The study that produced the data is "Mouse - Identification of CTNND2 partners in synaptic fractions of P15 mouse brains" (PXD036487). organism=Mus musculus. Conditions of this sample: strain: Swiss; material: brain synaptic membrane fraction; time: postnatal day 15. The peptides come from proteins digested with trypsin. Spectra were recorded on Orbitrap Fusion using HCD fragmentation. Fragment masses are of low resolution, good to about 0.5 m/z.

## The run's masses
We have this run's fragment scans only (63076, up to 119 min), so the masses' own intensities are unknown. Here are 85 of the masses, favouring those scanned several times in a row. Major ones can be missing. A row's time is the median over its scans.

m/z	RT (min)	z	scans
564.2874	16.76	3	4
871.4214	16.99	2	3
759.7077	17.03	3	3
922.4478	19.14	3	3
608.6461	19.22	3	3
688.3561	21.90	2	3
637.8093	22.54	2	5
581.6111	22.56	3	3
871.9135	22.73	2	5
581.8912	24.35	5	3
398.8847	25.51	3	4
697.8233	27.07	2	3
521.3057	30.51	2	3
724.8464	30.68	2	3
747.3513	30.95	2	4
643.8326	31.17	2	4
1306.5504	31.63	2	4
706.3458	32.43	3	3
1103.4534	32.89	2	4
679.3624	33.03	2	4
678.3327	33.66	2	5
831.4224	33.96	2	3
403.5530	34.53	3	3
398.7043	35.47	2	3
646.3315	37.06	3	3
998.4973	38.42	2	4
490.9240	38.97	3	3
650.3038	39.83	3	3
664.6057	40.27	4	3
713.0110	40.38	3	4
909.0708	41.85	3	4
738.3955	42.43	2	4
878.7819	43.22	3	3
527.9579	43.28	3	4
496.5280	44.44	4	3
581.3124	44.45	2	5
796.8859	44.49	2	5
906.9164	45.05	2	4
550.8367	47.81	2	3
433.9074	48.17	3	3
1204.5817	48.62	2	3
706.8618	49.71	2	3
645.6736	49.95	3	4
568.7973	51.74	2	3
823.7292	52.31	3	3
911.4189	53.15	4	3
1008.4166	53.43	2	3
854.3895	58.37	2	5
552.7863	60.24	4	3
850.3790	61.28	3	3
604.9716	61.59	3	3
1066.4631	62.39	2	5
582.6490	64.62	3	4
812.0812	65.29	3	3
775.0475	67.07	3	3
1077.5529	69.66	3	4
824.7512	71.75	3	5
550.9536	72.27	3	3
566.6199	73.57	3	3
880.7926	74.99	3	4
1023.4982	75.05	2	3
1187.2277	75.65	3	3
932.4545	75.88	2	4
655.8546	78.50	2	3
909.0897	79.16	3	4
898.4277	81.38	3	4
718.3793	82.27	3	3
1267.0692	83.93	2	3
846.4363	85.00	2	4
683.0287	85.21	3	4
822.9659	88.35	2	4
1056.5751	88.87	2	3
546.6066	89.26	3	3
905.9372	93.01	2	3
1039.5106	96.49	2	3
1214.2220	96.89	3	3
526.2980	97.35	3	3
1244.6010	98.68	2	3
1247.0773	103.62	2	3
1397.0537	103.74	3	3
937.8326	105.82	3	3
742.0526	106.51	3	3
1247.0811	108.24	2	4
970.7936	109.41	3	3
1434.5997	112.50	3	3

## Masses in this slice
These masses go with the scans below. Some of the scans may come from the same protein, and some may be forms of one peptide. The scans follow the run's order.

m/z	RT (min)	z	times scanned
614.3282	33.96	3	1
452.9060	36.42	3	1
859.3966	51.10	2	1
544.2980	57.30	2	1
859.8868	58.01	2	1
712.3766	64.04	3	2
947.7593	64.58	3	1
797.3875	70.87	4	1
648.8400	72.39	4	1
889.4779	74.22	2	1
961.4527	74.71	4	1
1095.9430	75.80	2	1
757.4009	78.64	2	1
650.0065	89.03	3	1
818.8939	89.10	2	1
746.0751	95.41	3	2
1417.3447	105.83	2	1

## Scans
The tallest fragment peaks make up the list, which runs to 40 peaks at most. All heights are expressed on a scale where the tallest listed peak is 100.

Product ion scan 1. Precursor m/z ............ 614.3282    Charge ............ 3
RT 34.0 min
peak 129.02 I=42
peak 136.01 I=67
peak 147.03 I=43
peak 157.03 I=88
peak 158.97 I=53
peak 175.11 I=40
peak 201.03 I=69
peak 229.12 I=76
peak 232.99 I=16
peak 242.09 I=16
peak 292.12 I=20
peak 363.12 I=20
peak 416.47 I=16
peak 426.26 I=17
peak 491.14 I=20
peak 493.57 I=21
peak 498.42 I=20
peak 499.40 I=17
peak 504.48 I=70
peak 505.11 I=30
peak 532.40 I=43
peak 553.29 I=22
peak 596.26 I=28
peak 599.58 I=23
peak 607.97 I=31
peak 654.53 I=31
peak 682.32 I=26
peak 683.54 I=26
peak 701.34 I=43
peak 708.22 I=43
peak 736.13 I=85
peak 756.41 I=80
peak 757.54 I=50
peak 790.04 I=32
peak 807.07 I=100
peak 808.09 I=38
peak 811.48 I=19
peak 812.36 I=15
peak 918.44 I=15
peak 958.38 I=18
Suggested sequence: VETPSLQKEQPQLSEK
Assignment confidence: high
Runners-up: none in contention
Annotation: {"y14 2+": 807.07, "y13 2+": 756.41, "b2": 229.12, "a2": 201.03, "y12 2+": 708.22, "y1": 147.03, "y6": 701.34, "y1-H2O": 129.02, "y10 2+": 607.97, "y3": 363.12, "y7-H2O": 811.48, "y8": 958.38}

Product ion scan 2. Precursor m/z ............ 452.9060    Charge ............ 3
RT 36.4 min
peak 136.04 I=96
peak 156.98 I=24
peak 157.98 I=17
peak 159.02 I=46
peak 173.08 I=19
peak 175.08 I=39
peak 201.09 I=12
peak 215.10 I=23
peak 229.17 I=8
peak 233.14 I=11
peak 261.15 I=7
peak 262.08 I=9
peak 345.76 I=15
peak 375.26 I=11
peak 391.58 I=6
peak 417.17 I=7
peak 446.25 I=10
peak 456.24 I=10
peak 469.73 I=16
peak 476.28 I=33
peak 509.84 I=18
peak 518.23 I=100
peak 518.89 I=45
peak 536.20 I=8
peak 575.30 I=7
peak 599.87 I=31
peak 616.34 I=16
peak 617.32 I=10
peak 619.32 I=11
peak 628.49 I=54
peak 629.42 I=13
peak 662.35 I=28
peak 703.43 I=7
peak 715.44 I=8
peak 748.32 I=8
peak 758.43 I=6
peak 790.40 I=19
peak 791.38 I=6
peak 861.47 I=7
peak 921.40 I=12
Suggested sequence: TGYPYRYPALR
Assignment confidence: fairly high
Runners-up: none in contention
Annotation: {"y8 2+": 518.23, "imm Y": 136.04, "y10 2+": 628.49, "b2": 159.02, "y1": 175.08, "y9 2+": 599.87, "y1-H2O": 156.98, "y7 2+": 469.73, "y5": 619.32, "y4": 456.24, "y6-NH3": 758.43}

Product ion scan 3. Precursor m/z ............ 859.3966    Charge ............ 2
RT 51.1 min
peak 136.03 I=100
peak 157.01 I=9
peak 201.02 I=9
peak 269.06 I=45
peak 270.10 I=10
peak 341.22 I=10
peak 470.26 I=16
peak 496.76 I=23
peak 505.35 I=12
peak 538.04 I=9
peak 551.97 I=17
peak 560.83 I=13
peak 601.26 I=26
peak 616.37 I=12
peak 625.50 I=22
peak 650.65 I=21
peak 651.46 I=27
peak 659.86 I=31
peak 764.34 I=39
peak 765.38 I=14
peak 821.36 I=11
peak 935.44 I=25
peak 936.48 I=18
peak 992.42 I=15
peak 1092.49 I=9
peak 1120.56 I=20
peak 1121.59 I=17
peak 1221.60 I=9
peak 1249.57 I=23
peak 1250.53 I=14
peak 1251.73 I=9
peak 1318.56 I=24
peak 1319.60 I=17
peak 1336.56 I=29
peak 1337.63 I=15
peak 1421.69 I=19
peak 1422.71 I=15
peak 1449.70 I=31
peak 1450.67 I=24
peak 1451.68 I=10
Suggested sequence: RLAEMYGNGQESLYS
Assignment confidence: high
Runners-up: none in contention
Annotation: {"imm Y": 136.03, "y2": 269.06, "b6": 764.34, "b12-H2O 2+": 659.86, "b13": 1449.70, "b12": 1336.56, "b5": 601.26, "b8": 935.44, "b13 M+1": 1450.67, "b12-H2O": 1318.56, "b11": 1249.57, "b9 2+": 496.76, "b11 2+": 625.50, "b10": 1120.56, "a13": 1421.69, "b8 M+1": 936.48, "b10 M+1": 1121.59, "b4": 470.26, "b9": 992.42, "b12 M+1": 1337.63, "b11 M+1": 1250.53, "b6 M+1": 765.38, "b10 2+": 560.83, "b7": 821.36, "b3": 341.22, "a10": 1092.49}

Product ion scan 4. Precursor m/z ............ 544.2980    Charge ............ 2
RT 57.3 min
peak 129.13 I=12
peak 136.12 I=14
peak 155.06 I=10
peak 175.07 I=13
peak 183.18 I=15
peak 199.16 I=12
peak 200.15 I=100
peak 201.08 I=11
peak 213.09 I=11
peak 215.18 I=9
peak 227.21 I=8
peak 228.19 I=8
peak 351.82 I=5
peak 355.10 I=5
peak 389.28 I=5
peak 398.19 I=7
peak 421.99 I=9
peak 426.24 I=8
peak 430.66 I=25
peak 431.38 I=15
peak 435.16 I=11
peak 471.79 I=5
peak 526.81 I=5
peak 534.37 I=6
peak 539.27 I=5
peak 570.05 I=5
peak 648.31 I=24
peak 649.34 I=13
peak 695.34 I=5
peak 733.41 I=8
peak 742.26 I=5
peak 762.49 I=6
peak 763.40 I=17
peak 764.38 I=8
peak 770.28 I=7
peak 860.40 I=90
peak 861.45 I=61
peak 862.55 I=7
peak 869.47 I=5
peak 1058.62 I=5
Suggested sequence: NIPDNVIFR
Assignment confidence: high
Runners-up: none in contention
Annotation: {"a2": 200.15, "y7": 860.40, "y7 M+1": 861.45, "y7 2+": 430.66, "y5": 648.31, "y6": 763.40, "y1": 175.07, "y3": 435.16, "b2": 228.19, "y6 M+1": 764.38, "y4": 534.37}

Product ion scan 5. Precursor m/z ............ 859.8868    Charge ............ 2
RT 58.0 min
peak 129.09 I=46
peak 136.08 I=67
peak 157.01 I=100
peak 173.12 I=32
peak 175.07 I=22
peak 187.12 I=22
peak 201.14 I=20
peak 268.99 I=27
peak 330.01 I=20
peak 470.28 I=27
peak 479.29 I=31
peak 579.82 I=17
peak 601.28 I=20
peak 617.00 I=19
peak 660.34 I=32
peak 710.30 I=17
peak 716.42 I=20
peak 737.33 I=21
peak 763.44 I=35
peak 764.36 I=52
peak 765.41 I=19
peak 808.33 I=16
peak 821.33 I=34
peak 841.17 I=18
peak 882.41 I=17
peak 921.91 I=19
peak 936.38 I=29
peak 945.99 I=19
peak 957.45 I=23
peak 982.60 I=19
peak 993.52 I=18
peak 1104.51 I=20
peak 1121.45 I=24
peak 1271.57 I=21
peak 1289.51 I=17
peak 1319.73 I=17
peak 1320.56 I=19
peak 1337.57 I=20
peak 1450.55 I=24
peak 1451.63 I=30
Against scan 3, this peptide measures about 0.98 Da heavier. Shared peaks include scan 3's b4, b5, b6, b7 and y2.
Suggested sequence: RLAEMYGN[+0.9840]GQESLYS
Assignment confidence: high
Runners-up: none in contention
Annotation: {"imm Y": 136.08, "b6": 764.36, "a1": 129.09, "b7": 821.33, "b8": 936.38, "y2": 268.99, "b4": 470.28, "b13": 1450.55, "b10": 1121.45, "b10-NH3": 1104.51, "b12": 1337.57, "b5": 601.28, "b6 M+1": 765.41, "b12-NH3": 1320.56, "b9": 993.52}

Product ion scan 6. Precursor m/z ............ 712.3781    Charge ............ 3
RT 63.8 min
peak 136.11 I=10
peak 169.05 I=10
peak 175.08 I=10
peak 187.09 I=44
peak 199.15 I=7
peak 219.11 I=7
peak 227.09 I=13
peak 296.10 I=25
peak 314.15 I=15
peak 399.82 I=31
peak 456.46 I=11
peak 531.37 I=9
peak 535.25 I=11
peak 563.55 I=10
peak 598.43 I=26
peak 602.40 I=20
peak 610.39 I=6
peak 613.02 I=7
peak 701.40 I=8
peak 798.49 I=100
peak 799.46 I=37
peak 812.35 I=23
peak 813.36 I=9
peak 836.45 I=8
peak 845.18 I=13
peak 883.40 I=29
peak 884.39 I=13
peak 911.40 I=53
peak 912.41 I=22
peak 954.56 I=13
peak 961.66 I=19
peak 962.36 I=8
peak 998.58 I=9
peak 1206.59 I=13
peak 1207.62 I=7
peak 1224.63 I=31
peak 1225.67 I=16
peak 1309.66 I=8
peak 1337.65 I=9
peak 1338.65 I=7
Suggested sequence: RSYQYNVPESLPVASVVAR
Assignment confidence: high
Runners-up: none in contention
Annotation: {"y8": 798.49, "b7": 911.40, "y8 M+1": 799.46, "y8 2+": 399.82, "y12": 1224.63, "a7": 883.40, "b6": 812.35, "b7 M+1": 912.41, "y6": 602.40, "y12 M+1": 1225.67, "b2-NH3": 227.09, "b10-H2O or y12-H2O": 1206.59, "y9 2+ or b7 2+": 456.46, "b4": 535.25, "y1": 175.08, "imm Y": 136.11, "y5": 531.37, "b11": 1337.65, "b6 M+1": 813.36, "y10": 998.58, "a11": 1309.66, "y7": 701.40, "b11 M+1": 1338.65}

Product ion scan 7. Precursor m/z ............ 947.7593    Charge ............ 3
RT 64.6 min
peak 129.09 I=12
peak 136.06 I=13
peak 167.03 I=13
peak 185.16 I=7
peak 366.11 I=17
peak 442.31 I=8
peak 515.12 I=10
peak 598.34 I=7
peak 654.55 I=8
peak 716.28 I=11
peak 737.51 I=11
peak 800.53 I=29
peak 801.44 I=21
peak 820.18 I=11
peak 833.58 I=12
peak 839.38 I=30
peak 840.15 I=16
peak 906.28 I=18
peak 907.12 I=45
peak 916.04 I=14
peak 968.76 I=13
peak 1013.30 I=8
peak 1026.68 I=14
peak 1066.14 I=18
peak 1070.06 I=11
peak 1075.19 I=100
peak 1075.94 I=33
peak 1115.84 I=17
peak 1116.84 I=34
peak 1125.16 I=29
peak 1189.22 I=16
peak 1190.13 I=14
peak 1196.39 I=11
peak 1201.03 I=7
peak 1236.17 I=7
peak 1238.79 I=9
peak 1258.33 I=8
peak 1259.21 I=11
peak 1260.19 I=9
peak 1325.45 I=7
Suggested sequence: YSDVEVPASVTGHSFASDGDSGTCSPLR
Assignment confidence: low
Runners-up: none in contention
Annotation: {"y22 2+": 1075.19, "y22-H2O 2+": 1066.14, "b3": 366.11, "y24 2+": 1189.22, "y21 2+": 1026.68, "imm Y": 136.06, "y7-NH3": 716.28, "y8 or y25-H2O 3+": 820.18, "y25 2+": 1238.79}

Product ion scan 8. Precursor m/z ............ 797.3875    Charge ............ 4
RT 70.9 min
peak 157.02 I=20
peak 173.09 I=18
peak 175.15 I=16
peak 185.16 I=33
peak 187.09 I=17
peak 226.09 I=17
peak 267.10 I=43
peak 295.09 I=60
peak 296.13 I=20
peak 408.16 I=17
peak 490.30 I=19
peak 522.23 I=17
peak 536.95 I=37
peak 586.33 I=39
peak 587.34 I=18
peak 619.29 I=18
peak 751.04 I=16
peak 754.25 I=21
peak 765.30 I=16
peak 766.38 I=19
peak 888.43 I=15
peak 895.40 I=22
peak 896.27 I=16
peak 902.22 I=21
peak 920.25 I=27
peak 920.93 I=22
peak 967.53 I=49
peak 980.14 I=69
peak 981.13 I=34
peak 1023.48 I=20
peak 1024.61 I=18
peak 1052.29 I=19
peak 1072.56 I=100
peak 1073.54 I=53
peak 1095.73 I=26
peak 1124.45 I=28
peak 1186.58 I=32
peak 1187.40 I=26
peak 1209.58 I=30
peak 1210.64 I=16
Suggested sequence: SRSPGTPAGEGSGSPPKWQIGEQEFEALMR
Assignment confidence: fairly high
Runners-up: none in contention
Annotation: {"y16 2+": 980.14, "b6": 586.33, "y10": 1209.58, "b13-NH3 or y20 2+": 1124.45, "y19 2+": 1095.73, "y7": 895.40, "b8": 754.25, "y8": 1023.48, "y1-H2O or b3-H2O 2+": 157.02, "y4": 490.30, "y6": 766.38, "y18 2+": 1052.29, "b6 M+1": 587.34, "y5": 619.29, "b2-H2O": 226.09, "y1": 175.15, "y7 M+1": 896.27, "y10 M+1": 1210.64}

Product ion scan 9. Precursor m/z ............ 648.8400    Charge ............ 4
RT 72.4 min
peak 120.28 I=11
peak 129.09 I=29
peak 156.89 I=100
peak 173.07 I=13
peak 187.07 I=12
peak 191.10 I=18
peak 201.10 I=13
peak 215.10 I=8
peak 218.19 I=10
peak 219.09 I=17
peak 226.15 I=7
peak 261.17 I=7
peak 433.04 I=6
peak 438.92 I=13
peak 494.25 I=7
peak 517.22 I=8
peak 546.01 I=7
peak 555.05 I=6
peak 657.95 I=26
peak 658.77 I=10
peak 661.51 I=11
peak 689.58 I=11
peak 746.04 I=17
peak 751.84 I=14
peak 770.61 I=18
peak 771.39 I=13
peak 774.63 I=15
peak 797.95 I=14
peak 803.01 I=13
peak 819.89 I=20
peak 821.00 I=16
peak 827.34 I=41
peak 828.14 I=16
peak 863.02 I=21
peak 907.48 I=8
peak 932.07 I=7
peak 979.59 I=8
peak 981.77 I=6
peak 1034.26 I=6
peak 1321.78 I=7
Suggested sequence: ISADKDTQEGIITIQKELDFEAK
Assignment confidence: fairly high
Runners-up: none in contention
Annotation: {"y22 3+": 827.34, "y1-H2O": 129.09, "y13 2+ or y20 3+": 774.63, "a2": 173.07, "b2": 201.10, "y14 2+": 803.01, "imm F": 120.28, "y11 2+": 661.51, "y2": 218.19, "y8": 979.59, "y4": 494.25, "y11": 1321.78}

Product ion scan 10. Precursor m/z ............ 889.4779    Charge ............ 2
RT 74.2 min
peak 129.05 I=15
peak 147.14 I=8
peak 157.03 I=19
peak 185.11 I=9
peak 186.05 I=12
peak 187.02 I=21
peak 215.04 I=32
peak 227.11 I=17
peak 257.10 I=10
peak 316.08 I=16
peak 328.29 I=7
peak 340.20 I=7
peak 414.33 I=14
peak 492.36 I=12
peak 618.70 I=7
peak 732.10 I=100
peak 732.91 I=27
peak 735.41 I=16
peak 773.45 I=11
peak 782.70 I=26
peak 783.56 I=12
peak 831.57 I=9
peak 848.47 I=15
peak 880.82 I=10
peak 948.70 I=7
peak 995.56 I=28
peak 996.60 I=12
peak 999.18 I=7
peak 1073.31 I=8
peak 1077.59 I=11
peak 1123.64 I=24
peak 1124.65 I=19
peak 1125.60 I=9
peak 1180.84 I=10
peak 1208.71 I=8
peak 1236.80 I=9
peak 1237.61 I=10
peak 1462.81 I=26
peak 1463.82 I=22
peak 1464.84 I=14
Suggested sequence: DVTPEIQFLSRPTFK
Assignment confidence: high
Runners-up: none in contention
Annotation: {"y12 2+": 732.10, "b2": 215.04, "y8": 995.56, "y13 2+": 782.70, "y12": 1462.81, "y9": 1123.64, "y12 M+1": 1463.82, "a2": 187.02, "y9 M+1": 1124.65, "b3": 316.08, "y6": 735.41, "y7": 848.47, "y1-H2O": 129.05, "y4": 492.36, "y8 M+1": 996.60, "y13-H2O 2+": 773.45, "y10": 1236.80, "y1": 147.14, "y10 2+": 618.70}

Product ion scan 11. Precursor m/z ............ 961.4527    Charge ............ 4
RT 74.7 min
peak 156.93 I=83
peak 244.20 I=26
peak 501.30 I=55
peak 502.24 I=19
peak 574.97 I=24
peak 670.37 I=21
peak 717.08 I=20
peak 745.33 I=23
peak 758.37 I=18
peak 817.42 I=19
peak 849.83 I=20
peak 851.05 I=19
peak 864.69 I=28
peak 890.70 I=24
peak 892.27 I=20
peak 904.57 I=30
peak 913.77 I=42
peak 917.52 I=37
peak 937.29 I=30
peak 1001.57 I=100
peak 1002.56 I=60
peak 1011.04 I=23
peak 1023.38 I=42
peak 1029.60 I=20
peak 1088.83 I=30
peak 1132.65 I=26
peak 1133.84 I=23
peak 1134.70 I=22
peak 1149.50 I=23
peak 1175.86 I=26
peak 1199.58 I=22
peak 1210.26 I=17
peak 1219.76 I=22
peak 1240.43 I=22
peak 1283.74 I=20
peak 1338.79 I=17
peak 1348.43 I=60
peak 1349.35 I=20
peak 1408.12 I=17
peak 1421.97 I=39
Suggested sequence: GFVVRDAPWTSNSSEKAPDMSSSEEFPSFGAQVAPK
Assignment confidence: fairly high
Runners-up: none in contention
Annotation: {"y10": 1001.57, "y10 M+1": 1002.56, "b25 2+": 1348.43, "y10 2+": 501.30, "b19 2+": 1023.38, "b26 2+": 1421.97, "y9": 904.57, "b20 2+": 1088.83, "y2": 244.20, "b22 2+": 1175.86, "y11 2+": 574.97, "b7": 745.33, "b11-NH3": 1199.58, "y7": 670.37, "b24 2+": 1283.74, "y8": 817.42, "y27 2+": 1408.12, "b23-H2O 2+": 1210.26}

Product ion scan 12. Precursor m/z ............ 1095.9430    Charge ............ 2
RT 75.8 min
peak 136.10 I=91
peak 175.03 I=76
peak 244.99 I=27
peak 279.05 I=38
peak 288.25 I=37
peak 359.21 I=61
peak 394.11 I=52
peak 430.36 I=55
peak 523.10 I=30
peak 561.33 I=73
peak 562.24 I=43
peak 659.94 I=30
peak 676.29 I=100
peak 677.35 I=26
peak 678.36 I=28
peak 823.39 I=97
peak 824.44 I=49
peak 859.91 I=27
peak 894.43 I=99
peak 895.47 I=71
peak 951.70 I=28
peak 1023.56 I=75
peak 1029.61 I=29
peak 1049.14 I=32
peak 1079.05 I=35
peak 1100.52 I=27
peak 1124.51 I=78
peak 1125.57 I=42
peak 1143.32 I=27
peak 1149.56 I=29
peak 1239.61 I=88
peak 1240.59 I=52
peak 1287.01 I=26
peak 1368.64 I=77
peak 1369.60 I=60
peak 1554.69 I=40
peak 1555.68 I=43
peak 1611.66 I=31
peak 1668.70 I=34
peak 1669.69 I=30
Suggested sequence: YDDEGGGEEDTEAFDMAALR
Assignment confidence: high
Runners-up: none in contention
Annotation: {"y6": 676.29, "y8": 894.43, "y7": 823.39, "y11": 1239.61, "y10": 1124.51, "y12": 1368.64, "y1": 175.03, "y9": 1023.56, "y5": 561.33, "y8 M+1": 895.47, "y3": 359.21, "y12 M+1": 1369.60, "y4": 430.36, "y11 M+1": 1240.59, "b3": 394.11, "y7 M+1": 824.44, "y14 M+1": 1555.68, "y10 M+1": 1125.57, "y14": 1554.69, "b2": 279.05, "y2": 288.25, "y16": 1668.70, "y15": 1611.66, "y16 M+1": 1669.69, "b4": 523.10, "y6 M+1": 677.35}

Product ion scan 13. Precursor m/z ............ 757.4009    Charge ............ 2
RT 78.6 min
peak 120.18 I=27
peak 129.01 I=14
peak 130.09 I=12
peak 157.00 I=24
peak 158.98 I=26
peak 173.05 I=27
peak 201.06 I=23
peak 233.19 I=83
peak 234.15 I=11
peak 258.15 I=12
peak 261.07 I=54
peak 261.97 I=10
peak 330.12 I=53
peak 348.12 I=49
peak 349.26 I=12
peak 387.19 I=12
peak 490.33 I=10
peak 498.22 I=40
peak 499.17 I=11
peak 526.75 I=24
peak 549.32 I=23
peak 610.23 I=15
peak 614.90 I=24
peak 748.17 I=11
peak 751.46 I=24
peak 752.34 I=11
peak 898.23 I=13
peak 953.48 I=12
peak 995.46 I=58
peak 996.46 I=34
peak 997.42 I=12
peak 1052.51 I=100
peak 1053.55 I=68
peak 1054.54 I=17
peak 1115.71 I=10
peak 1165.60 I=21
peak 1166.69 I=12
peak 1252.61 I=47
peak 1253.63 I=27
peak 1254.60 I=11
Suggested sequence: FLSLGPFSDTTTVK selected as M+1
Assignment confidence: high
Runners-up: none in contention
Annotation: {"y10": 1052.51, "a2": 233.19, "y10 M+1": 1053.55, "y9": 995.46, "b2": 261.07, "b3-H2O": 330.12, "b3": 348.12, "y12": 1252.61, "y9 2+": 498.22, "y9 M+1": 996.46, "y12 M+1": 1253.63, "y10 2+": 526.75, "y7": 751.46, "y5": 549.32, "y11": 1165.60, "y1-H2O": 129.01, "y11 M+1": 1166.69, "y7 M+1": 752.34, "prec-H2O 2+": 748.17, "a5": 490.33}

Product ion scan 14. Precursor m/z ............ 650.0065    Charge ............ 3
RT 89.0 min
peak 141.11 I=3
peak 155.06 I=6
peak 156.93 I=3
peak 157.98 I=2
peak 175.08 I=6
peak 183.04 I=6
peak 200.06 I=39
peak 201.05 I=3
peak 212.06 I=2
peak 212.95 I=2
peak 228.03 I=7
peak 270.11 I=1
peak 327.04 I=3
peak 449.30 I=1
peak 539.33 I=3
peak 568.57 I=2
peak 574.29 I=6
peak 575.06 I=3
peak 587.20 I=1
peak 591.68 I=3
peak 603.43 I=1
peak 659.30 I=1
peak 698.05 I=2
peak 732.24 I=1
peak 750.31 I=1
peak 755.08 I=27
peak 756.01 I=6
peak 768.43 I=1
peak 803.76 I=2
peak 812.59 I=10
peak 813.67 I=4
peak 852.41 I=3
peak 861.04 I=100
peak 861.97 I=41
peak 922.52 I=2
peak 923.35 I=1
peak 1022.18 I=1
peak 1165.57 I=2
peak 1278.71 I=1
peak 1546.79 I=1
Against scan 4, this peptide measures about 860.42 Da heavier. The peaks in common include scan 4's b2 and y1. Moved by the same mass, divided by the ion's charge: that scan's y7 2+ to 861.04 (y13 2+ here).
Suggested sequence: NIPDNVIFREFIWER
Assignment confidence: high
Runners-up: none in contention
Annotation: {"y13 2+": 861.04, "a2": 200.06, "y11 2+": 755.08, "y12 2+": 812.59, "b2": 228.03, "y13 3+": 574.29, "y1": 175.08}

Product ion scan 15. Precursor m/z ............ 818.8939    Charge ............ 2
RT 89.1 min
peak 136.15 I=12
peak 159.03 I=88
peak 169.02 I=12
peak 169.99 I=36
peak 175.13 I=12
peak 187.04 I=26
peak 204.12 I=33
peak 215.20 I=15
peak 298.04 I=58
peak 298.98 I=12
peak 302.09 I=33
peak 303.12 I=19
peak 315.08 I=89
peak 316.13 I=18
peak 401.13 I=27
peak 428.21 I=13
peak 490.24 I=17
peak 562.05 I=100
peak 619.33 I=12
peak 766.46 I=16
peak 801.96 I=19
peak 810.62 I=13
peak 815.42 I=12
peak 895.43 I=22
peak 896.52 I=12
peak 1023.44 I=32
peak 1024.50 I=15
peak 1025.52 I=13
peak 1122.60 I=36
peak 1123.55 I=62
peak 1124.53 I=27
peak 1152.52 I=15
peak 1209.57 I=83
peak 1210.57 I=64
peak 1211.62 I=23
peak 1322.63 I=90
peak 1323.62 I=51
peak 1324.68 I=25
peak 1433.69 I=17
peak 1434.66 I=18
Relative to scan 8, the neutral mass is about 1549.75 Da lighter. Shared peaks include that scan's y1, y4, y5, y6, y7, y8 and y10.
Suggested sequence: WQIGEQEFEALMR
Assignment confidence: high
Runners-up: none in contention
Annotation: {"y11": 1322.63, "b2": 315.08, "y10": 1209.57, "y10 M+1": 1210.57, "b2-NH3": 298.04, "y11 M+1": 1323.62, "y8": 1023.44, "y3-H2O": 401.13, "y7": 895.43, "a12": 1434.66, "y4": 490.24, "y12-NH3": 1433.69, "y6": 766.46, "y8 M+1": 1024.50, "y9": 1152.52, "prec-NH3 2+": 810.62, "b3": 428.21, "y5": 619.33, "y1": 175.13, "y7 M+1": 896.52}

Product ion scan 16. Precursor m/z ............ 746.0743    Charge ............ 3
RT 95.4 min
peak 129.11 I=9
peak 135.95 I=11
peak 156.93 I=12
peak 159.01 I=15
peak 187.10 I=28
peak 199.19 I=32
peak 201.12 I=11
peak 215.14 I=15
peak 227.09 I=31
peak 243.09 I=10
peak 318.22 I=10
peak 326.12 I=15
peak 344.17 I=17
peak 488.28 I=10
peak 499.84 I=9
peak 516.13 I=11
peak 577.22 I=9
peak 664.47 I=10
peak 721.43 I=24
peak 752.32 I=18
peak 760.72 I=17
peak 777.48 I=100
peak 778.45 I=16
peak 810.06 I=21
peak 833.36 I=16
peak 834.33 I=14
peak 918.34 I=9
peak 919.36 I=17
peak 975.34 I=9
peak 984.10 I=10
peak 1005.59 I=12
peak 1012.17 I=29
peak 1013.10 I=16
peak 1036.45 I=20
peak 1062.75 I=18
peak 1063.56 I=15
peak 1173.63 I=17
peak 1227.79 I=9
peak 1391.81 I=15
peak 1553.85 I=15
Suggested sequence: LLLETLPGYSLSLDPKDFSK
Assignment confidence: fairly high
Runners-up: none in contention
Annotation: {"y14 2+": 777.48, "a2": 199.19, "b2": 227.09, "y6": 721.43, "y9": 1036.45, "y14": 1553.85, "y18 2+": 1005.59, "imm Y": 135.95, "y1-H2O": 129.11}

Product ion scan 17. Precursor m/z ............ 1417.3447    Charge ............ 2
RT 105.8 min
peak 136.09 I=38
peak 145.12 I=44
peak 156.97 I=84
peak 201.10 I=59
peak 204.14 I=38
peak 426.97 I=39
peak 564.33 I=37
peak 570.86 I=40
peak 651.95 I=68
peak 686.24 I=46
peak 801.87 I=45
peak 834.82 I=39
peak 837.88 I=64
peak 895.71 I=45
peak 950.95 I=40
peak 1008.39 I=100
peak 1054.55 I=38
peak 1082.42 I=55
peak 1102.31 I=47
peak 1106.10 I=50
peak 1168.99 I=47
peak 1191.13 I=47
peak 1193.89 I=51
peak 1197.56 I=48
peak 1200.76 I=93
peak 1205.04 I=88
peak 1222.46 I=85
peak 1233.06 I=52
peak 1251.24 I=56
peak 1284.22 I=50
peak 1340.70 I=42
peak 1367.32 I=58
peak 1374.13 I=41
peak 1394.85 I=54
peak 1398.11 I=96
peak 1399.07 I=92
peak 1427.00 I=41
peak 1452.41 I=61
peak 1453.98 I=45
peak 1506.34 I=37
Suggested sequence: unassigned

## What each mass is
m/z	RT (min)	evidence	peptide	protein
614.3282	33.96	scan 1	VETPSLQKEQPQLSEK	Gprin1
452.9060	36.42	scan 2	TGYPYRYPALR	Add1
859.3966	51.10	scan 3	RLAEMYGNGQESLYS	Cdh7
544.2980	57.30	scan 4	NIPDNVIFR	Cdh7
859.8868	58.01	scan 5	RLAEMYGN[+0.9840]GQESLYS	Cdh7
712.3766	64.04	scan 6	RSYQYNVPESLPVASVVAR	Cdh7
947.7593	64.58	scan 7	YSDVEVPASVTGHSFASDGDSGTCSPLR (uncertain)	Add1, if the peptide is right
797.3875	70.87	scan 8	SRSPGTPAGEGSGSPPKWQIGEQEFEALMR	Add1
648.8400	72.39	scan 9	ISADKDTQEGIITIQKELDFEAK	Cdh7
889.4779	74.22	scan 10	DVTPEIQFLSRPTFK	Cdh7
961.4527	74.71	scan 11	GFVVRDAPWTSNSSEKAPDMSSSEEFPSFGAQVAPK	Hdlbp
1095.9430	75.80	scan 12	YDDEGGGEEDTEAFDMAALR	Cdh7
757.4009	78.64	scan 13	FLSLGPFSDTTTVK selected as M+1	Cdh7
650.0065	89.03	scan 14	NIPDNVIFREFIWER	Cdh7
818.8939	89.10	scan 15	WQIGEQEFEALMR	Add1
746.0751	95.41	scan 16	LLLETLPGYSLSLDPKDFSK	Trappc9
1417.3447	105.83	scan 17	no label	-

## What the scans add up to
- Scans 2, 8 and 15: 3 peptides of Alpha-adducin (Add1, Q9QYC0). These scans cover residues 353-382 and 391-401 of its 735 residues. Scan 7 may belong here too.
- Scans 3, 4, 5, 6, 9, 10, 12, 13 and 14: 8 peptides of Cadherin-7 (Cdh7, Q8BM92). These scans cover residues 265-283, 312-334, 352-365, 653-672, 685-714 and 771-785 of its 785 residues.